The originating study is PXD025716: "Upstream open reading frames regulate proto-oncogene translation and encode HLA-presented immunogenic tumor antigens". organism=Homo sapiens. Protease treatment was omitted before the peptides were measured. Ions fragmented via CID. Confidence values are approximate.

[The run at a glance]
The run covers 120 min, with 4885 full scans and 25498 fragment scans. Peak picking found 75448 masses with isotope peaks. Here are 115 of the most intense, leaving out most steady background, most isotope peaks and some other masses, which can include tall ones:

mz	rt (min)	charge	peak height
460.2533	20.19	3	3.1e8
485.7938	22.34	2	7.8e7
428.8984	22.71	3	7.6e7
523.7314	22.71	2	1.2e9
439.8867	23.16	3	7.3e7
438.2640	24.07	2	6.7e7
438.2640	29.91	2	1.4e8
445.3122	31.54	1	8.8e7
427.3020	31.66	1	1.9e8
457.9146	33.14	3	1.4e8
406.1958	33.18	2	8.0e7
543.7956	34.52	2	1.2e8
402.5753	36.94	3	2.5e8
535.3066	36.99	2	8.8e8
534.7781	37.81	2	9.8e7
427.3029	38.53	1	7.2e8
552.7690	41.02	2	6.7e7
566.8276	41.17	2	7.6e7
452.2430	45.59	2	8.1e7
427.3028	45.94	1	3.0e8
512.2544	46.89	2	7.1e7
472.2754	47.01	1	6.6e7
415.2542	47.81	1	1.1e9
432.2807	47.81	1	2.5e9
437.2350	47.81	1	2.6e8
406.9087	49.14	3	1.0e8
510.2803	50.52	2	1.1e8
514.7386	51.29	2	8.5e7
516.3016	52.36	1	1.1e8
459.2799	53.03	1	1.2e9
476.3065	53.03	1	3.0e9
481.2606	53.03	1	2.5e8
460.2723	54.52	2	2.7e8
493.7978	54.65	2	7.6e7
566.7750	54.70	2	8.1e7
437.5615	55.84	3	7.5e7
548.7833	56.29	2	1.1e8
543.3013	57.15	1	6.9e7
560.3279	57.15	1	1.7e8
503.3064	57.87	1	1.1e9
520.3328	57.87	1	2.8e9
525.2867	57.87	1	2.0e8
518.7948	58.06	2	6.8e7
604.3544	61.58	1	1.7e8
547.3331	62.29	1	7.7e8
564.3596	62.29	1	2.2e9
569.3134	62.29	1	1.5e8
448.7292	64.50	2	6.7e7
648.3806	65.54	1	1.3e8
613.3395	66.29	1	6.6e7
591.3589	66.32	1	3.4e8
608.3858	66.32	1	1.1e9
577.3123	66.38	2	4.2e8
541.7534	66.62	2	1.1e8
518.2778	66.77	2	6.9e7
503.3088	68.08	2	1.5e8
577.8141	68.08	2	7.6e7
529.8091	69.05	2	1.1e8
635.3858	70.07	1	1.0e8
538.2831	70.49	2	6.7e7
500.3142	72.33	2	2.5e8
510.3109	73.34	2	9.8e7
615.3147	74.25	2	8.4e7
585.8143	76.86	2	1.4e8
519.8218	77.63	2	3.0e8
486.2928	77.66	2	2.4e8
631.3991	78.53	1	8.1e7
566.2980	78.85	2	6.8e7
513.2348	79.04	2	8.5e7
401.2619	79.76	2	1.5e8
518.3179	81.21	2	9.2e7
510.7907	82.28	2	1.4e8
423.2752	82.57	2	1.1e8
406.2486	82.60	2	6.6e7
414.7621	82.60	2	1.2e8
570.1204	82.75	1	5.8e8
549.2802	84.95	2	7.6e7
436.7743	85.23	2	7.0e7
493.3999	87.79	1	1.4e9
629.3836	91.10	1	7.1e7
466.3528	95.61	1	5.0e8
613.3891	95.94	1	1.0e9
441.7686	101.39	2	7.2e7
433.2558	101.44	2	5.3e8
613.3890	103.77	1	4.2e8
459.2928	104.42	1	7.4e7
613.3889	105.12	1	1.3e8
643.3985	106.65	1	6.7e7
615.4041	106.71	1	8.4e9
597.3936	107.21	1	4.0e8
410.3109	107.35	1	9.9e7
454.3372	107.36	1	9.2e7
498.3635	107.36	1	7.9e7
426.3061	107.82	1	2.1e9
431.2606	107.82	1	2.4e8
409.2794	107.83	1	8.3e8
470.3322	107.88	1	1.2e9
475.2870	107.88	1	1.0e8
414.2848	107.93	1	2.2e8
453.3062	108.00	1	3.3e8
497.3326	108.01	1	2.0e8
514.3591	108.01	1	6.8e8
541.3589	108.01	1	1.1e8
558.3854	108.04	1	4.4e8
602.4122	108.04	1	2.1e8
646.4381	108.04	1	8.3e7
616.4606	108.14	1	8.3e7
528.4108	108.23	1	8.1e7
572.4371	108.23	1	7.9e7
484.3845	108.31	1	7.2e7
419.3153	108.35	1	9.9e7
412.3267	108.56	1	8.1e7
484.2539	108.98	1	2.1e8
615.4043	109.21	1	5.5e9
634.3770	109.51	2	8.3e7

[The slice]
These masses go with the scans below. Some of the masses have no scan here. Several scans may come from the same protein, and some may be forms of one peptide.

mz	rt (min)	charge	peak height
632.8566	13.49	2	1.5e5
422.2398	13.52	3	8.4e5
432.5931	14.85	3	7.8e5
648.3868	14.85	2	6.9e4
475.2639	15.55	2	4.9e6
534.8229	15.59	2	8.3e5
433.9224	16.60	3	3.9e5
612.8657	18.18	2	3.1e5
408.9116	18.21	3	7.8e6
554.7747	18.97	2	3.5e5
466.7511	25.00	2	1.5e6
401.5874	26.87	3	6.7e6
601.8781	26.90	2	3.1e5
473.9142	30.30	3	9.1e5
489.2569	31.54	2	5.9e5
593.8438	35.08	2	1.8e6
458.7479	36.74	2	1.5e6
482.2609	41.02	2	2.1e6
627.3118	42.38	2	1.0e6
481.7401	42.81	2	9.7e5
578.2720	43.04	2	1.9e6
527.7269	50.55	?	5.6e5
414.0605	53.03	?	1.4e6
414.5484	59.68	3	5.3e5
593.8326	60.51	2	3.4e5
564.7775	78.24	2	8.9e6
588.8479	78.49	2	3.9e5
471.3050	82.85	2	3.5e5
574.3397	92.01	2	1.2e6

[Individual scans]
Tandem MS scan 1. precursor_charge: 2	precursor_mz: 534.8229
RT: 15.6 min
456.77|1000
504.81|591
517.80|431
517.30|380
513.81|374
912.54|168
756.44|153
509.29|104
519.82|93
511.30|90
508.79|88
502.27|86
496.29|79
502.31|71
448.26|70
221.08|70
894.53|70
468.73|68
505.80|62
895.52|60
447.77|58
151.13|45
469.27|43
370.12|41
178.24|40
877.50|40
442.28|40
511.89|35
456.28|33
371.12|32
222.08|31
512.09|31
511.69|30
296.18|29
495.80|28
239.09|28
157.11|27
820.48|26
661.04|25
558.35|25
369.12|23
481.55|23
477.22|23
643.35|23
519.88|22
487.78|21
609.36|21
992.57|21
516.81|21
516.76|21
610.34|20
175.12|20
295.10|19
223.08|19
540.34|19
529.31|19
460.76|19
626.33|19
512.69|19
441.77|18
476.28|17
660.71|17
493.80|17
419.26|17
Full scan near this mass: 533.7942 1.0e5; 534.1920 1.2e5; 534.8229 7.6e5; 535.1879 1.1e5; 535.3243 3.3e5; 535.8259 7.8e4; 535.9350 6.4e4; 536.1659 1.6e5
ID: RRLNSPIGR (confidence 99%)
Fragment matches: 157.11 = y1-H2O | 175.12 = y1 | 296.18 = b2-NH3 | 419.26 = b7++ | 442.28 = y4 | 447.77 = b8++ | 448.26 = y8-NH3++ | 456.77 = y8++ | 511.30 = y5-H2O | 529.31 = y5 | 540.34 = b4 | 609.36 = b5-H2O | 610.34 = b5-NH3 | 626.33 = y6-NH3 | 643.35 = y6 | 756.44 = y7 | 820.48 = b7-NH3 | 877.50 = b8-NH3 | 894.53 = b8 | 895.52 = y8-NH3 | 912.54 = y8

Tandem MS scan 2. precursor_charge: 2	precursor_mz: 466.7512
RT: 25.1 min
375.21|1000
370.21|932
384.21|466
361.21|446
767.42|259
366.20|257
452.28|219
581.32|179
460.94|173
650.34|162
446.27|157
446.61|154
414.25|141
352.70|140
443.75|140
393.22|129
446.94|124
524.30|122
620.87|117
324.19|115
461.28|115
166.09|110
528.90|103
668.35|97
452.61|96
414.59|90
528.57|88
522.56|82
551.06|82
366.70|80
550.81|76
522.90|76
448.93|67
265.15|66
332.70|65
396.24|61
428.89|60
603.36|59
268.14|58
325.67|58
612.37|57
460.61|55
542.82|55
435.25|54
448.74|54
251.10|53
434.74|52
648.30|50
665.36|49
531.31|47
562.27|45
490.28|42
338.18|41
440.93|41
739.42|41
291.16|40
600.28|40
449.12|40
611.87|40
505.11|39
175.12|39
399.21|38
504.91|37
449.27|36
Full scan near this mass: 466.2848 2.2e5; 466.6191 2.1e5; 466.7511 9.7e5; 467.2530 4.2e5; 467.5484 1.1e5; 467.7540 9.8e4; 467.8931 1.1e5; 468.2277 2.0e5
ID: (-17.03)-QRKGAGSVF (confidence 99%)
Fragment matches: 166.09 = y1 | 265.15 = y2 | 268.14 = b2 | 291.16 = b6++ | 325.67 = b7-H2O++ | 375.21 = b8-H2O++ | 384.21 = b8++ | 396.24 = b3 | 435.25 = b4-H2O | 524.30 = b5 | 581.32 = b6 | 650.34 = b7-H2O | 665.36 = y7 | 668.35 = b7 | 739.42 = a8 | 767.42 = b8

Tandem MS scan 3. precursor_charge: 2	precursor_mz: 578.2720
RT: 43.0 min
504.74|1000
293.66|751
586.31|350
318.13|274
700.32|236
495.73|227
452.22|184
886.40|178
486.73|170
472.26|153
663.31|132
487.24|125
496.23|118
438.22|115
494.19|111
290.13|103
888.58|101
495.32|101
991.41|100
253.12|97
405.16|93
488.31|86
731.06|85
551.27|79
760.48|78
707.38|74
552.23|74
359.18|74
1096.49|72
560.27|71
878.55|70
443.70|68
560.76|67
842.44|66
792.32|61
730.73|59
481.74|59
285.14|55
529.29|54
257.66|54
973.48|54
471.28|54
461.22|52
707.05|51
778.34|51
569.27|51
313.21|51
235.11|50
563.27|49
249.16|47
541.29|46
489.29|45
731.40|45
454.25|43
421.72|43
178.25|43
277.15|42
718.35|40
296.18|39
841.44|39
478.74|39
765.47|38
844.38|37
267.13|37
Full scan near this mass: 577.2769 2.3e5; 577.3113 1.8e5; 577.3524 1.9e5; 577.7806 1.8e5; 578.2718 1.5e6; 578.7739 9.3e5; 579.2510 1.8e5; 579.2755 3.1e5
ID: RRSADMWSF (confidence 99%)
Fragment matches: 235.11 = y2-H2O | 253.12 = y2 | 285.14 = b5-NH3++ | 293.66 = b5++ | 296.18 = b2-NH3 | 313.21 = b2 | 359.18 = b6++ | 405.16 = int MWS | 443.70 = b7-NH3++ | 452.22 = b7++ | 454.25 = b4-NH3 | 471.28 = b4 | 486.73 = b8-H2O++ | 495.73 = b8++ | 552.23 = y4-H2O | 586.31 = b5 | 700.32 = b6-NH3 | 886.40 = b7-NH3

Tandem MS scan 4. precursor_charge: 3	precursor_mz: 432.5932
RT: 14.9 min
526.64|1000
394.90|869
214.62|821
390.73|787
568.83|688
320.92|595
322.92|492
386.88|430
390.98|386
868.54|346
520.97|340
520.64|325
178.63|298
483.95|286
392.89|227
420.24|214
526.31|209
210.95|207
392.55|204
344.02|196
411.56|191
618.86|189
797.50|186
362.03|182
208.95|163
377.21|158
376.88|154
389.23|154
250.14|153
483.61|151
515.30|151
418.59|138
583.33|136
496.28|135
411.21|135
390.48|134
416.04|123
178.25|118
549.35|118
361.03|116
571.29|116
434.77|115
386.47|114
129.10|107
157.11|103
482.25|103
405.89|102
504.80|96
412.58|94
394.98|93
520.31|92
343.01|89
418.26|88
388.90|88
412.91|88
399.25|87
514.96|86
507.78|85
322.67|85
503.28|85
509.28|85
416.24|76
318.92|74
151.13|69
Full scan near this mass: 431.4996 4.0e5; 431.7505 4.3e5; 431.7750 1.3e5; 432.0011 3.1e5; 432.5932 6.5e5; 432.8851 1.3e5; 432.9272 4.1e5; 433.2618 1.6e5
ID: RRDAPAGRKVGL (confidence 90%)
Fragment matches: 157.11 = b2++ | 214.62 = b3++ | 250.14 = b4++ | 399.25 = y8++ | 411.21 = b3-NH3 | 434.77 = y9++ | 482.25 = b4-NH3 | 496.28 = b9-NH3++ | 504.80 = b9++ | 797.50 = y8 | 868.54 = y9

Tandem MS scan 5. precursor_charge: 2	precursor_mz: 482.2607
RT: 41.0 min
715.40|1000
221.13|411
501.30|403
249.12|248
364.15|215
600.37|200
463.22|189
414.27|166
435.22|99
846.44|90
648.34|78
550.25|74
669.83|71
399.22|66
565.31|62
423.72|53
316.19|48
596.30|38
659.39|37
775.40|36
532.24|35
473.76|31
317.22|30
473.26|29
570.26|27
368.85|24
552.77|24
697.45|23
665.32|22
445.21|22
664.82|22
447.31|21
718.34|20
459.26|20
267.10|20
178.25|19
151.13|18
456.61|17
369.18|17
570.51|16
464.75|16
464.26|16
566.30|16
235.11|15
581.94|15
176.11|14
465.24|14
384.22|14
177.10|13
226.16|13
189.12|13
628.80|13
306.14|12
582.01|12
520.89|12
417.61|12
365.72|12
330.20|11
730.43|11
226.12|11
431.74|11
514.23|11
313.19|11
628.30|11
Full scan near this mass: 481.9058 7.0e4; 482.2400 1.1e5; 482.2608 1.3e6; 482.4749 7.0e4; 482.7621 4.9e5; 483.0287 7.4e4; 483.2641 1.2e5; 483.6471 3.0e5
ID: TFDVSPKAV (confidence 99%)
Fragment matches: 189.12 = y2 | 221.13 = a2 | 226.16 = int PK | 249.12 = b2 | 313.19 = int SPK | 317.22 = y3 | 364.15 = b3 | 384.22 = int SPKA | 414.27 = y4 | 423.72 = b8++ | 431.74 = y8++ | 435.22 = a4 | 445.21 = b4-H2O | 463.22 = b4 | 473.26 = p-H2O++ | 473.76 = p-H2O++ M+1 | 501.30 = y5 | 532.24 = b5-H2O | 550.25 = b5 | 600.37 = y6 | 715.40 = y7 | 775.40 = b7 | 846.44 = b8

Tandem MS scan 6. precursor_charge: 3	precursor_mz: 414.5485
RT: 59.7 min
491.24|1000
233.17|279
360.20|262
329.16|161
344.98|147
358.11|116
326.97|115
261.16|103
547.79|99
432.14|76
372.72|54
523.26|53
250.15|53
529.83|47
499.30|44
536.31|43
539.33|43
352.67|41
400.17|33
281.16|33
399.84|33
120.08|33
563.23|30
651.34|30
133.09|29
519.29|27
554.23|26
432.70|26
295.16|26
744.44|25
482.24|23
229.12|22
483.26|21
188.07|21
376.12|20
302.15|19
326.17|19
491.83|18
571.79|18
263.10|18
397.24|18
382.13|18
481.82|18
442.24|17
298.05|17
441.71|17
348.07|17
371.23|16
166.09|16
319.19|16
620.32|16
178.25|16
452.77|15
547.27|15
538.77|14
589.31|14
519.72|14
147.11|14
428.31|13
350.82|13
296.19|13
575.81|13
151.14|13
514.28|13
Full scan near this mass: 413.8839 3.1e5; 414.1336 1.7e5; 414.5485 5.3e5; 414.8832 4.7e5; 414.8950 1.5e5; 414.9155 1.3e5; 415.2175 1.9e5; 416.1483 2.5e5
ID: FIFDVHVHEV (confidence 99%)
Fragment matches: 120.08 = imm F | 229.12 = y2-H2O | 233.17 = a2 | 261.16 = b2 | 263.10 = int FD | 360.20 = y6++ | 482.24 = y8-H2O++ | 483.26 = y4 | 491.24 = y8++ | 523.26 = b4 | 547.79 = y9++ | 620.32 = y5

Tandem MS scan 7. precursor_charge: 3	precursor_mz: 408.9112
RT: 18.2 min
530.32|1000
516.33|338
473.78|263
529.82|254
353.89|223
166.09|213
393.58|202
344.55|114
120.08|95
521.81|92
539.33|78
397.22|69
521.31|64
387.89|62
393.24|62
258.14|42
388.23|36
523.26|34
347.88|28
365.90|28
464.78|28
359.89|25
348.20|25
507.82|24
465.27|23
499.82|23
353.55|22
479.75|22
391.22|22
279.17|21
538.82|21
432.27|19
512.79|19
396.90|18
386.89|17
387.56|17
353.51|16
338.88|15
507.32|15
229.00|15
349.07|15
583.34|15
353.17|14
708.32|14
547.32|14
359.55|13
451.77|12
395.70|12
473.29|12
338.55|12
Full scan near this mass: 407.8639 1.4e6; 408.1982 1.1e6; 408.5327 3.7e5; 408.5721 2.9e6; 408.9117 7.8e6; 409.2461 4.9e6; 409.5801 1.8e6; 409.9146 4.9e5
ID: RFKKRTELF (confidence 90%)
Fragment matches: 120.08 = imm F | 166.09 = y1 | 279.17 = y2 | 388.23 = y6-H2O++ | 432.27 = b3 | 464.78 = b7-H2O++ | 465.27 = b7-NH3++ | 473.78 = b7++ | 521.81 = b8-NH3++ | 530.32 = b8++

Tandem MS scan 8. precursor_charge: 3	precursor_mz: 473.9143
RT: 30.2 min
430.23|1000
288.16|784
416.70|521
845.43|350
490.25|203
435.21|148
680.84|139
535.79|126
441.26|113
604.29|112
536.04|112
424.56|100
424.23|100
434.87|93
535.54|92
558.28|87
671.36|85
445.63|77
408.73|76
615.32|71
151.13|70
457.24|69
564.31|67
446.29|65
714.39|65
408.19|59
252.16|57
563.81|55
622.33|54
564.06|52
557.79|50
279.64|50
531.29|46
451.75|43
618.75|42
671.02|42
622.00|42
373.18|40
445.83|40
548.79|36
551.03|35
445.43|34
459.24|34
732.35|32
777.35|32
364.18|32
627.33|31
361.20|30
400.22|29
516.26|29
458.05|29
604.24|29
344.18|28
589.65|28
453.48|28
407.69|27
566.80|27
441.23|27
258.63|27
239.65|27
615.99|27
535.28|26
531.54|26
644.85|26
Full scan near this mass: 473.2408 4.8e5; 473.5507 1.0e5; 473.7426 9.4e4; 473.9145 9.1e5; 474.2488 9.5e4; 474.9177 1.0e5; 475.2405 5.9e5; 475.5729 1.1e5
ID: RRFDLQNPSRM (confidence 99%)
Fragment matches: 279.64 = b4-NH3++ | 288.16 = b4++ | 400.22 = b6-NH3++ | 408.73 = b6++ | 457.24 = b7-NH3++ | 490.25 = y4 | 548.79 = b9-H2O++ | 557.79 = b9++ | 558.28 = b4-NH3 | 604.29 = y5 | 627.33 = b10-NH3++ | 671.36 = b5-NH3 | 732.35 = y6 | 845.43 = y7

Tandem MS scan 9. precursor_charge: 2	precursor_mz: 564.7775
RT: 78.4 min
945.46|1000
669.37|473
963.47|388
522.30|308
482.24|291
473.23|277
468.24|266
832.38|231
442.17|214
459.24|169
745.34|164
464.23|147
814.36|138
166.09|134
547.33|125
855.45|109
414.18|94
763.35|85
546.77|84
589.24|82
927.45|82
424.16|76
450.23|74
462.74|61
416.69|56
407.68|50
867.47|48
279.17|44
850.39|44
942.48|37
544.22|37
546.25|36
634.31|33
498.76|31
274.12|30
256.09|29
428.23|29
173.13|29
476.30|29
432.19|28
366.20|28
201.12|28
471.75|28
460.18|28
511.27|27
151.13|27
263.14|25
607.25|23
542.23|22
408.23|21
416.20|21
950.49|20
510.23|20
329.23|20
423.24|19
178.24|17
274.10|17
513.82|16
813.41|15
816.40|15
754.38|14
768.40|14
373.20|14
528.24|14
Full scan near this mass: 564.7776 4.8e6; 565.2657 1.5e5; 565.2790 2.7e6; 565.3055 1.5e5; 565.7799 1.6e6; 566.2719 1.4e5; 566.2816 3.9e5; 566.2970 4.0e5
ID: EGSWFRSLF (confidence 99%)
Fragment matches: 166.09 = y1 | 173.13 = int SL-CO | 201.12 = int SL | 256.09 = b3-H2O | 274.10 = b3 | 274.12 = int SW | 279.17 = y2 | 366.20 = y3 | 416.69 = b7-H2O++ | 428.23 = y6++ | 432.19 = a4 | 442.17 = b4-H2O | 460.18 = b4 | 462.74 = y7-H2O++ | 471.75 = y7++ | 473.23 = b8-H2O++ | 482.24 = b8++ | 522.30 = y4 | 589.24 = b5-H2O | 607.25 = b5 | 669.37 = y5 | 745.34 = b6-H2O | 763.35 = b6 | 832.38 = b7-H2O | 850.39 = b7 | 855.45 = y6 | 942.48 = y7 | 945.46 = b8-H2O | 963.47 = b8

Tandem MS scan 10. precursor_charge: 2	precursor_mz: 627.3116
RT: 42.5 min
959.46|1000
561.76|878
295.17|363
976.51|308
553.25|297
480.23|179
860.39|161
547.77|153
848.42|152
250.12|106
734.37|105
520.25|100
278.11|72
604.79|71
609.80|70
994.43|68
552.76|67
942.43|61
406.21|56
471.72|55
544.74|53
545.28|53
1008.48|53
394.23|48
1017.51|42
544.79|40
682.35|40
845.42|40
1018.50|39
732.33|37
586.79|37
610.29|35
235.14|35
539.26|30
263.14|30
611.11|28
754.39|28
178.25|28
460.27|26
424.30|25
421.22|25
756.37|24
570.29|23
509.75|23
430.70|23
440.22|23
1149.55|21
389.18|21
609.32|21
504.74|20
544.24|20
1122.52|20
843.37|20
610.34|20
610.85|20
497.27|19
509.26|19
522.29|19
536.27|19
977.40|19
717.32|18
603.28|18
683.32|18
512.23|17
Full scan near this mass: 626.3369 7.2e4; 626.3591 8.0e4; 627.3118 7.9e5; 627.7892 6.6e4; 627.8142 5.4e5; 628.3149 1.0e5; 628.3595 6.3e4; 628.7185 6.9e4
ID: NYKNPDQVYL (confidence 99%)
Fragment matches: 235.14 = int VY-CO | 250.12 = a2 | 263.14 = int VY | 278.11 = b2 | 295.17 = y2 | 389.18 = b3-NH3 | 394.23 = y3 | 406.21 = b3 | 430.70 = b7++ | 440.22 = int PDQV | 471.72 = b8-NH3++ | 480.23 = b8++ | 520.25 = b4 | 522.29 = y4 | 552.76 = b9-H2O++ | 553.25 = b9-NH3++ | 561.76 = b9++ | 570.29 = y9++ | 603.28 = int PDQVY | 732.33 = b6 | 734.37 = y6 | 843.37 = b7-NH3 | 848.42 = y7 | 860.39 = b7 | 942.43 = b8-NH3 | 959.46 = b8 | 976.51 = y8 | 1122.52 = b9

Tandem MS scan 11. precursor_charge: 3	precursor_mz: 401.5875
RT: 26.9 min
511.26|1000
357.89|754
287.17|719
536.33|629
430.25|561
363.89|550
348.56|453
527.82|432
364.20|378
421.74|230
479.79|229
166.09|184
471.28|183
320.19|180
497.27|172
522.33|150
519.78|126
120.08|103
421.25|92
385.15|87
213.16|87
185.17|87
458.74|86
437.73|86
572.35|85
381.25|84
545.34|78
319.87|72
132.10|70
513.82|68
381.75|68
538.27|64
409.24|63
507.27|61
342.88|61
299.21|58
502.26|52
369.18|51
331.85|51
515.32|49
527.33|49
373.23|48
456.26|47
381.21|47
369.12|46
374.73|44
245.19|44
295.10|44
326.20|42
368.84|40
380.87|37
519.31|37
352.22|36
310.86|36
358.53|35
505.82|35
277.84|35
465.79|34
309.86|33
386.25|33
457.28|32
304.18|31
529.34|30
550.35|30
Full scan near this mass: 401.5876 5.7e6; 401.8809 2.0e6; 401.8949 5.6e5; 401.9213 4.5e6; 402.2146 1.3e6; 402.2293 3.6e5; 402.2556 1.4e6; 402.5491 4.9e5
ID: RRKRFDVLL (confidence 98%)
Fragment matches: 120.08 = imm F | 132.10 = y1 | 245.19 = y2 | 299.21 = b4++ | 421.25 = b6-H2O++ | 421.74 = b6-NH3++ | 430.25 = b6++ | 471.28 = b7-NH3++ | 479.79 = b7++ | 515.32 = y8-NH3++ | 527.33 = b8-H2O++ | 527.82 = b8-NH3++ | 536.33 = b8++

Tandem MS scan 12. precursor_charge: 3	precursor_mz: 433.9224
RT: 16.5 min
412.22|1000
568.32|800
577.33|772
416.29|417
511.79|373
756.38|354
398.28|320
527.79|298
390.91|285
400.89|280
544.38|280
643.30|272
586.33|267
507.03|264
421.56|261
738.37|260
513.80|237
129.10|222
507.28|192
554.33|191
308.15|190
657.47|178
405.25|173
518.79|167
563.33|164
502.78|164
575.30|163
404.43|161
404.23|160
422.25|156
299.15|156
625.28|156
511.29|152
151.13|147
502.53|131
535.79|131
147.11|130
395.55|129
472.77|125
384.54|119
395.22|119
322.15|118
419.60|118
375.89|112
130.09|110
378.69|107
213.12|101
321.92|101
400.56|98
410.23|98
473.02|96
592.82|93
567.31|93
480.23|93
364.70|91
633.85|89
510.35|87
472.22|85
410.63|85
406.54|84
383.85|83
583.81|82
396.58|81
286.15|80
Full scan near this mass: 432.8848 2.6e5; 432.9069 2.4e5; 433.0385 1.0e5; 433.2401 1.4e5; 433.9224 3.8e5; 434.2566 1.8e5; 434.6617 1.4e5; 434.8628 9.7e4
ID: ERHGYIKGIVK (confidence 99%)
Fragment matches: 129.10 = y1-H2O | 130.09 = y1-NH3 | 147.11 = y1 | 286.15 = b2 | 322.15 = b5++ | 378.69 = b6++ | 390.91 = y10+++ | 395.22 = a3 | 398.28 = y4-H2O | 405.25 = int YIK | 416.29 = y4 | 480.23 = b4 | 518.79 = b9-H2O++ | 527.79 = b9++ | 544.38 = y5 | 568.32 = b10-H2O++ | 577.33 = b10++ | 625.28 = b5-H2O | 643.30 = b5 | 657.47 = y6 | 738.37 = b6-H2O | 756.38 = b6

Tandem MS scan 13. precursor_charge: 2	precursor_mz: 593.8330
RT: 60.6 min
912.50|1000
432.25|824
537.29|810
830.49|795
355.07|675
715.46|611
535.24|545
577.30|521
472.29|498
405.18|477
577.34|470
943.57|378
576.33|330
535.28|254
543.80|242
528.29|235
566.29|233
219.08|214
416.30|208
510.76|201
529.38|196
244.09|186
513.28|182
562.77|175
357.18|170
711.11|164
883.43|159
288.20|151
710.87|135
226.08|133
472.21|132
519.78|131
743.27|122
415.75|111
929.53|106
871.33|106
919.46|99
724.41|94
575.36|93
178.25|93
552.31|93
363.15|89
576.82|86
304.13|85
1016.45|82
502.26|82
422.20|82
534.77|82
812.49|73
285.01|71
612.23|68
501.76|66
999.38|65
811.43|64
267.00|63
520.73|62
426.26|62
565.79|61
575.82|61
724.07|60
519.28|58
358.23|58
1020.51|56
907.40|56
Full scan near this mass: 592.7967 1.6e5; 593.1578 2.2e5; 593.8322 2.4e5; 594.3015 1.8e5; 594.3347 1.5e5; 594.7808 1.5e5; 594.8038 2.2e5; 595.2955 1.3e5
ID: NEIDWLKRI (confidence 99%)
Fragment matches: 226.08 = b2-H2O | 244.09 = b2 | 288.20 = y2 | 357.18 = b3 | 358.23 = y5++ | 415.75 = y6++ | 416.30 = y3 | 472.21 = b4 | 472.29 = y7++ | 519.28 = b8-H2O++ | 519.78 = b8-NH3++ | 528.29 = b8++ | 529.38 = y4 | 715.46 = y5 | 812.49 = y6-H2O | 830.49 = y6 | 943.57 = y7

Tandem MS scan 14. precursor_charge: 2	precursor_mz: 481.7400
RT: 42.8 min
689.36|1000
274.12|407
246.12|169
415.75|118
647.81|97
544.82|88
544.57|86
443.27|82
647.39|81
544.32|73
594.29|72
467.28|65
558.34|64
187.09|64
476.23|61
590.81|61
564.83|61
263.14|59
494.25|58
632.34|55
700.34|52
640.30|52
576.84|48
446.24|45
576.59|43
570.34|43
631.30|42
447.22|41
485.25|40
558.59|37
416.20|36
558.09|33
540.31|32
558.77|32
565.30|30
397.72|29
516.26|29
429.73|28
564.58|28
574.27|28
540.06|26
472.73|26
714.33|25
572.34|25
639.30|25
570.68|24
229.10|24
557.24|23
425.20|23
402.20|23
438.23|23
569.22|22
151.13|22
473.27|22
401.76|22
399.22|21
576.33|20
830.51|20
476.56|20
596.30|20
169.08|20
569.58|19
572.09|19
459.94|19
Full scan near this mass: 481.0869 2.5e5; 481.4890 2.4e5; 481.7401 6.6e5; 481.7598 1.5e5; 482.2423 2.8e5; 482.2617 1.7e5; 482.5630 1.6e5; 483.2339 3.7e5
ID: SWGGKPSPF (confidence 99%)
Fragment matches: 246.12 = a2 | 263.14 = y2 | 274.12 = b2 | 438.23 = y8++ | 447.22 = y4 | 472.73 = p-H2O++ | 516.26 = b5 | 632.34 = y6 | 689.36 = y7 | 700.34 = b7

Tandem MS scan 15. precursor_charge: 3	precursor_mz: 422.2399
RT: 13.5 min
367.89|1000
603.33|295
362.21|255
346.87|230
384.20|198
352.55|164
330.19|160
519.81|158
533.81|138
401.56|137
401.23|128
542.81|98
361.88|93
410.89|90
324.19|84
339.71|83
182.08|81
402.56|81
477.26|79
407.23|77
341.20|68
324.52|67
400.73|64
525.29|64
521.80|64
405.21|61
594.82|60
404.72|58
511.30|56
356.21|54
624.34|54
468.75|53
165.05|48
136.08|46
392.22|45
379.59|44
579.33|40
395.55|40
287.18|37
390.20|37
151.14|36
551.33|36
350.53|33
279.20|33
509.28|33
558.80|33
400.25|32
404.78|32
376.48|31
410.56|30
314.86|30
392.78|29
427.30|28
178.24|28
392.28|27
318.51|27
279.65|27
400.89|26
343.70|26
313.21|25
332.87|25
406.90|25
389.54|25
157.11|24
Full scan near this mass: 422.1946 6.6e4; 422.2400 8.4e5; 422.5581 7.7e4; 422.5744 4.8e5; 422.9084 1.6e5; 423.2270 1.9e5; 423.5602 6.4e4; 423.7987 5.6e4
ID: RRMNKRQLY (confidence 90%)
Fragment matches: 136.08 = imm Y | 157.11 = b2++ | 182.08 = y1 | 279.65 = b4++ | 313.21 = b2 | 343.70 = b5++ | 405.21 = y3-H2O | 477.26 = b7-NH3++ | 533.81 = b8-NH3++ | 579.33 = y4

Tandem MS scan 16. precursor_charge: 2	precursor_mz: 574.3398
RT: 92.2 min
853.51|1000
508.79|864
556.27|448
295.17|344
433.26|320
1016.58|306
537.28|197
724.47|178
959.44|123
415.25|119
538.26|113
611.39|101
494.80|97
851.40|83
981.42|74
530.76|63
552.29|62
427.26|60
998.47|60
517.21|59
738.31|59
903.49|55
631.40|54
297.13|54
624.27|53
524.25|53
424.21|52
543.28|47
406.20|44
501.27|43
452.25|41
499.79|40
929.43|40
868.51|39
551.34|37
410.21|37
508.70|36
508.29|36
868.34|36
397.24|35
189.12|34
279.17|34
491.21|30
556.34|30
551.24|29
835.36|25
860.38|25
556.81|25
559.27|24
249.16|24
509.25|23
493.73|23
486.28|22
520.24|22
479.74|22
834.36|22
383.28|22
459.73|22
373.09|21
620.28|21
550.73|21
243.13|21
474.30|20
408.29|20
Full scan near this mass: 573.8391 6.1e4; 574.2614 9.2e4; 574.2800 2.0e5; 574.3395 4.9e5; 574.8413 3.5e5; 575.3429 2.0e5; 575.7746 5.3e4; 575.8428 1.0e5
ID: RILDILEYI (confidence 99%)
Fragment matches: 243.13 = int LE | 295.17 = y2 | 383.28 = b3 | 406.20 = y3-H2O | 424.21 = y3 | 427.26 = b7++ | 499.79 = b8-H2O++ | 508.79 = b8++ | 611.39 = b5 | 724.47 = b6 | 853.51 = b7 | 1016.58 = b8

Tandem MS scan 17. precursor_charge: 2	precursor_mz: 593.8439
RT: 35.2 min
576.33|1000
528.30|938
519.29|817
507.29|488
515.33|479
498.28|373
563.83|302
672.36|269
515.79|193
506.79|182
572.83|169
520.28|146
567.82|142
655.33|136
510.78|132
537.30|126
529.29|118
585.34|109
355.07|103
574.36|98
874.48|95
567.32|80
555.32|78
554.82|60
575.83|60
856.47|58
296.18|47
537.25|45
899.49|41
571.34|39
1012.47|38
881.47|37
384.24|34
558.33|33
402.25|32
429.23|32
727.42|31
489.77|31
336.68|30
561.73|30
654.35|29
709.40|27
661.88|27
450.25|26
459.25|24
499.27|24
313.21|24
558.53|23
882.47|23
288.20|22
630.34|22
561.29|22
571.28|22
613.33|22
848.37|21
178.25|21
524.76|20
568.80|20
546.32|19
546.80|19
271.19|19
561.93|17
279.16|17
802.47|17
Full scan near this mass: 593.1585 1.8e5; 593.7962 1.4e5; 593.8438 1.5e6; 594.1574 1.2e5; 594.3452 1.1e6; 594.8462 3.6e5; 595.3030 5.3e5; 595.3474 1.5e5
ID: RRFPDLNRL (confidence 99%)
Fragment matches: 288.20 = y2 | 296.18 = b2-NH3 | 313.21 = b2 | 336.68 = b5++ | 384.24 = y3-H2O | 402.25 = y3 | 429.23 = y7-NH3++ | 450.25 = b7++ | 506.79 = y8-H2O++ | 515.33 = y4 | 515.79 = y8++ | 519.29 = b8-H2O++ | 528.30 = b8++ | 585.34 = p-NH3++ | 613.33 = y5-NH3 | 654.35 = b5-H2O | 655.33 = b5-NH3 | 672.36 = b5 | 709.40 = y6-H2O | 856.47 = y7-H2O | 874.48 = y7 | 881.47 = b7-H2O | 882.47 = b7-NH3 | 899.49 = b7

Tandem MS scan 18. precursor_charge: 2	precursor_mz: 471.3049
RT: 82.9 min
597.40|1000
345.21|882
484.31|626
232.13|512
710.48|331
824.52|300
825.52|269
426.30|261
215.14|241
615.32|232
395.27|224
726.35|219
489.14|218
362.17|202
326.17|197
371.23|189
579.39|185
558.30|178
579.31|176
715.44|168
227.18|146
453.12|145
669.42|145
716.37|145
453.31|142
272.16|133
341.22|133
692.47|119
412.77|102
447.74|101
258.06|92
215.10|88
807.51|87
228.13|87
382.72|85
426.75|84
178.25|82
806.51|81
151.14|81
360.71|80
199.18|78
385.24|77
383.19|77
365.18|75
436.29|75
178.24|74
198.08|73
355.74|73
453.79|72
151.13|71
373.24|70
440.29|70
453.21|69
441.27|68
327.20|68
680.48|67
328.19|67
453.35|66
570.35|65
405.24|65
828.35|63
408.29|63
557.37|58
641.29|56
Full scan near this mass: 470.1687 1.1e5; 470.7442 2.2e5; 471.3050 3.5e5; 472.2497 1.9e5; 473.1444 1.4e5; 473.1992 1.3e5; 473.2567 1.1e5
ID: ILASVILNV (confidence 98%)
Fragment matches: 199.18 = a2 | 215.10 = y2-NH3 | 227.18 = b2 | 228.13 = int LN | 232.13 = y2 | 272.16 = int LAS | 327.20 = y3-H2O | 328.19 = y3-NH3 | 341.22 = int ILN | 345.21 = y3 | 371.23 = int LASV | 385.24 = b4 | 440.29 = y4-H2O | 441.27 = y4-NH3 | 484.31 = b5 | 557.37 = y5 | 579.39 = b6-H2O | 597.40 = b6 | 692.47 = b7-H2O | 710.48 = b7 | 715.44 = y7 | 806.51 = b8-H2O | 824.52 = b8

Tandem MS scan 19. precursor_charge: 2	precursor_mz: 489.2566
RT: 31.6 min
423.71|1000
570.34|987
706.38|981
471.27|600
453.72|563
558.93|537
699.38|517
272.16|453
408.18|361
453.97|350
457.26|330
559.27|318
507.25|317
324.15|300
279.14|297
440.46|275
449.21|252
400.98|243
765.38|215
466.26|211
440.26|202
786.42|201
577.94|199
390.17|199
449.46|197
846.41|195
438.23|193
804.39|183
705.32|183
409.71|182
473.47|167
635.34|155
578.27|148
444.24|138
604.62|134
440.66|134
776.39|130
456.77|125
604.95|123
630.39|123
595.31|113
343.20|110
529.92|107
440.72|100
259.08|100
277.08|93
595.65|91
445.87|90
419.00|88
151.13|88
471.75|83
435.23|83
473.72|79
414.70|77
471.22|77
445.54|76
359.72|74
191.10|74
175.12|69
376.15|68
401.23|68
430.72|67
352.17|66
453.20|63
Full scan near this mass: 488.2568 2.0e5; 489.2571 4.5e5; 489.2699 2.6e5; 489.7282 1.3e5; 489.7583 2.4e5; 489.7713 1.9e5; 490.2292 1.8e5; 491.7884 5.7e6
ID: GRSAVVEM(+15.99)L (confidence 98%)
Fragment matches: 279.14 = y2 | 376.15 = int VEM(+15.99) | 390.17 = y3-H2O | 408.18 = y3 | 414.70 = b8-H2O++ | 423.71 = b8++ | 457.26 = p-CH4SO++ | 471.27 = b5 | 507.25 = y4 | 570.34 = b6 | 699.38 = b7 | 846.41 = b8

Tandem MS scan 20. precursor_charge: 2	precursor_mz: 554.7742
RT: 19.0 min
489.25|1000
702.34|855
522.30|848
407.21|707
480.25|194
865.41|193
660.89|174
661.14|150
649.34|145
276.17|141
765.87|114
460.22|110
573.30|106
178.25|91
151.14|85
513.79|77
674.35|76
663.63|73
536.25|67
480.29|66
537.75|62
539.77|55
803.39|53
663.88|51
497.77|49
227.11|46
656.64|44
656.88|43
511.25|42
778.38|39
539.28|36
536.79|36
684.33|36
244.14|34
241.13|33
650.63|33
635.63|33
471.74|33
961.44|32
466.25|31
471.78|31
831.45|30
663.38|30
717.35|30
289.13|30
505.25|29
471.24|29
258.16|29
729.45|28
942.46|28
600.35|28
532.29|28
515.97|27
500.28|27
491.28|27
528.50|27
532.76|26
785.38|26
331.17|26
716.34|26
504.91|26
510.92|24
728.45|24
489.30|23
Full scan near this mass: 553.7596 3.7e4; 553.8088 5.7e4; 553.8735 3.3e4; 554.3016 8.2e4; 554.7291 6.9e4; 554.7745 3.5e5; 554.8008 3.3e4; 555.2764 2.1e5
ID: SRSELETRM (confidence 99%)
Fragment matches: 227.11 = b2-NH3 | 244.14 = b2 | 258.16 = int TR | 289.13 = y2-NH3 | 331.17 = b3 | 407.21 = y3 | 460.22 = b4 | 471.24 = b8-H2O++ | 471.74 = b8-NH3++ | 480.25 = b8++ | 500.28 = int LETR | 511.25 = y8++ | 536.25 = y4 | 573.30 = b5 | 649.34 = y5 | 674.35 = a6 | 684.33 = b6-H2O | 702.34 = b6 | 778.38 = y6 | 785.38 = b7-H2O | 803.39 = b7 | 865.41 = y7 | 942.46 = b8-NH3

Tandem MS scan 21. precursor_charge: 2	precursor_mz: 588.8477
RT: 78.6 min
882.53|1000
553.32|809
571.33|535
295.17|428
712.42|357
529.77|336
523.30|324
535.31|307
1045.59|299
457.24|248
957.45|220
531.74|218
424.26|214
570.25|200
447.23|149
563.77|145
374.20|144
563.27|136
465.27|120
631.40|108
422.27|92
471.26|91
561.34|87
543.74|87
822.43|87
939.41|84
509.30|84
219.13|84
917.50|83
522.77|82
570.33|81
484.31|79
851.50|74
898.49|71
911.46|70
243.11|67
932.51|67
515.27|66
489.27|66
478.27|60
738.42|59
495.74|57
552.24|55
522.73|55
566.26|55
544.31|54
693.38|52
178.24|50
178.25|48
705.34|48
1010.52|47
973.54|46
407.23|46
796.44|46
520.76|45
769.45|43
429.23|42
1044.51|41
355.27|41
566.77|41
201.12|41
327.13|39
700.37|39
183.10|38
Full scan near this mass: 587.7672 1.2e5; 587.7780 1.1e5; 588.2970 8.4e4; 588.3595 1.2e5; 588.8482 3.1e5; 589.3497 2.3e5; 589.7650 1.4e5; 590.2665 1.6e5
ID: KILEDIGLYL (confidence 99%)
Fragment matches: 295.17 = y2 | 355.27 = b3 | 465.27 = y4 | 484.31 = b4 | 523.30 = b9++ | 693.38 = y6 | 712.42 = b6 | 769.45 = b7 | 822.43 = y7 | 882.53 = b8 | 917.50 = y8-H2O | 1045.59 = b9

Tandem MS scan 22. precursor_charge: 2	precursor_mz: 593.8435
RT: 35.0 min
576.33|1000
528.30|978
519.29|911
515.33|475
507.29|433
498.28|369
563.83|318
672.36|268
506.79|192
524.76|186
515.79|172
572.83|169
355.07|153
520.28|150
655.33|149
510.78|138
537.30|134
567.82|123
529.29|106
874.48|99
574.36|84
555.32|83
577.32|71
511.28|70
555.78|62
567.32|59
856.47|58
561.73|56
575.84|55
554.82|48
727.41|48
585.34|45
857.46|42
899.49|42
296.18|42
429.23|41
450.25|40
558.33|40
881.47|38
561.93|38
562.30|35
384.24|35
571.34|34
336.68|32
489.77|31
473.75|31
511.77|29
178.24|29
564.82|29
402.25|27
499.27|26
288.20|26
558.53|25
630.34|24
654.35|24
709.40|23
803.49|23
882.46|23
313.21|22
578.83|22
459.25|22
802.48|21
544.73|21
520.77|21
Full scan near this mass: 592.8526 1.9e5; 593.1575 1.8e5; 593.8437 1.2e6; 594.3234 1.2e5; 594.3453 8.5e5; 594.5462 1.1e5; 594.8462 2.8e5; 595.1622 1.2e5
Same precursor as scan 17 and at about the same time. Shared peaks include that scan's b7, b7++, b8++, y2, y3, y4, y7 and y8++.
ID: RRFPDLNRL (confidence 99%)
Fragment matches: 288.20 = y2 | 296.18 = b2-NH3 | 313.21 = b2 | 336.68 = b5++ | 384.24 = y3-H2O | 402.25 = y3 | 429.23 = y7-NH3++ | 450.25 = b7++ | 506.79 = y8-H2O++ | 515.33 = y4 | 515.79 = y8++ | 519.29 = b8-H2O++ | 528.30 = b8++ | 585.34 = p-NH3++ | 654.35 = b5-H2O | 655.33 = b5-NH3 | 672.36 = b5 | 709.40 = y6-H2O | 727.41 = y6 | 856.47 = y7-H2O | 857.46 = y7-NH3 | 874.48 = y7 | 881.47 = b7-H2O | 882.46 = b7-NH3 | 899.49 = b7

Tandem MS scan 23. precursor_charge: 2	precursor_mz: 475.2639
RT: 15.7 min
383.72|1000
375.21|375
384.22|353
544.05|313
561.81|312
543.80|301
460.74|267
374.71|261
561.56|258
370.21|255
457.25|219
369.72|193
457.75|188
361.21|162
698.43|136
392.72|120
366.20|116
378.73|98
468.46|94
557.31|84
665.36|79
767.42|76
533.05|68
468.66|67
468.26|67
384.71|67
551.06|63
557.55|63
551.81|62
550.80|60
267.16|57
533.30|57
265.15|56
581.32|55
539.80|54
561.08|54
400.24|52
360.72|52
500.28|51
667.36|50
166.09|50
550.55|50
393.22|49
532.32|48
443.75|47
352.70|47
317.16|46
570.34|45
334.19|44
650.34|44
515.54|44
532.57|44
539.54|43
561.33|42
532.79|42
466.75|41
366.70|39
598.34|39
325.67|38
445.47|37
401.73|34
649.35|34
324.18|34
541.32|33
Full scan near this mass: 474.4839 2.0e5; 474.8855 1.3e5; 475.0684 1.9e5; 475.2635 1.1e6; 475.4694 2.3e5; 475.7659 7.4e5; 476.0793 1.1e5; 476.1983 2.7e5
Against scan 2, this peptide measures about 17.03 Da heavier. Recurring here: scan 2's y1, y2 and y7. Moved by the same mass, divided by the ion's charge: scan 2's b5 to 541.32, b6 to 598.34, b8++ to 392.72.
ID: QRKGAGSVF (confidence 99%)
Fragment matches: 166.09 = y1 | 265.15 = y2 | 267.16 = b2-H2O | 334.19 = b7-H2O++ | 383.72 = b8-H2O++ | 392.72 = b8++ | 466.75 = p-NH3++ | 541.32 = b5 | 581.32 = b6-NH3 | 598.34 = b6 | 665.36 = y7 | 667.36 = b7-H2O | 767.42 = b8-NH3

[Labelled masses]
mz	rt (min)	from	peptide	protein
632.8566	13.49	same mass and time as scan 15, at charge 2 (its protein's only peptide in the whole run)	RRMNKRQLY	SEC11A (rests on one peptide)
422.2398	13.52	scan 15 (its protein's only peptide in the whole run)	RRMNKRQLY	SEC11A (rests on one peptide)
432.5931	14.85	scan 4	RRDAPAGRKVGL	RPL8
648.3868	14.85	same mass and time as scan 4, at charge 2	RRDAPAGRKVGL	RPL8
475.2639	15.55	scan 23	QRKGAGSVF	RPL8
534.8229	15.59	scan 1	RRLNSPIGR	POLR2B
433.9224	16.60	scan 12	ERHGYIKGIVK	RPL8
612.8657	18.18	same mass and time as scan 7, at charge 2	RFKKRTELF	RPL8
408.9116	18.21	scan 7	RFKKRTELF	RPL8
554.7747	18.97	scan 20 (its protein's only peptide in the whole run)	SRSELETRM	MSH3 (rests on one peptide)
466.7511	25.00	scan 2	(-17.03)-QRKGAGSVF	RPL8
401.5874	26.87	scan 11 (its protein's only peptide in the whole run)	RRKRFDVLL	ATXN7 (rests on one peptide)
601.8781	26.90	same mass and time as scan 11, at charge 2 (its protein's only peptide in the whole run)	RRKRFDVLL	ATXN7 (rests on one peptide)
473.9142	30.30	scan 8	RRFDLQNPSRM	SMARCC1
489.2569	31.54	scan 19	GRSAVVEM(+15.99)L	ILK
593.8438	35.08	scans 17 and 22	RRFPDLNRL	MSH2
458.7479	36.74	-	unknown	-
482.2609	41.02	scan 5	TFDVSPKAV	ITGAX
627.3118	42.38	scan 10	NYKNPDQVYL	VRK1
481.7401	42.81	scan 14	SWGGKPSPF	RFC1
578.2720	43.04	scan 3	RRSADMWSF	ILK
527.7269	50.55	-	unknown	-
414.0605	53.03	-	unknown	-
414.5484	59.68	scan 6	FIFDVHVHEV	PLXNB2
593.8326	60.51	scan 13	NEIDWLKRI	USP9X
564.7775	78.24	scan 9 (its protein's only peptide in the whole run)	EGSWFRSLF	NIPSNAP1 (rests on one peptide)
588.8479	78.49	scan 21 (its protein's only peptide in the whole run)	KILEDIGLYL	KIAA0586 (rests on one peptide)
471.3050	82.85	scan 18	ILASVILNV	SMIM10
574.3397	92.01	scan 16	RILDILEYI	VRK1

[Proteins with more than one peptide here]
- Scans 2, 4, 7, 12 and 23: 4 peptides of Large ribosomal subunit protein uL2 (RPL8, P62917). These scans cover residues 8-16, 36-46, 68-76 and 226-237 of its 257 residues.
- Scans 3 and 19: 2 peptides of Scaffold protein ILK (ILK, Q13418). These scans cover residues 45-53 and 370-378 of its 452 residues.
- Scans 10 and 16: 2 peptides of Serine/threonine-protein kinase VRK1 (VRK1, Q99986). These scans cover residues 160-168 and 186-195 of its 396 residues.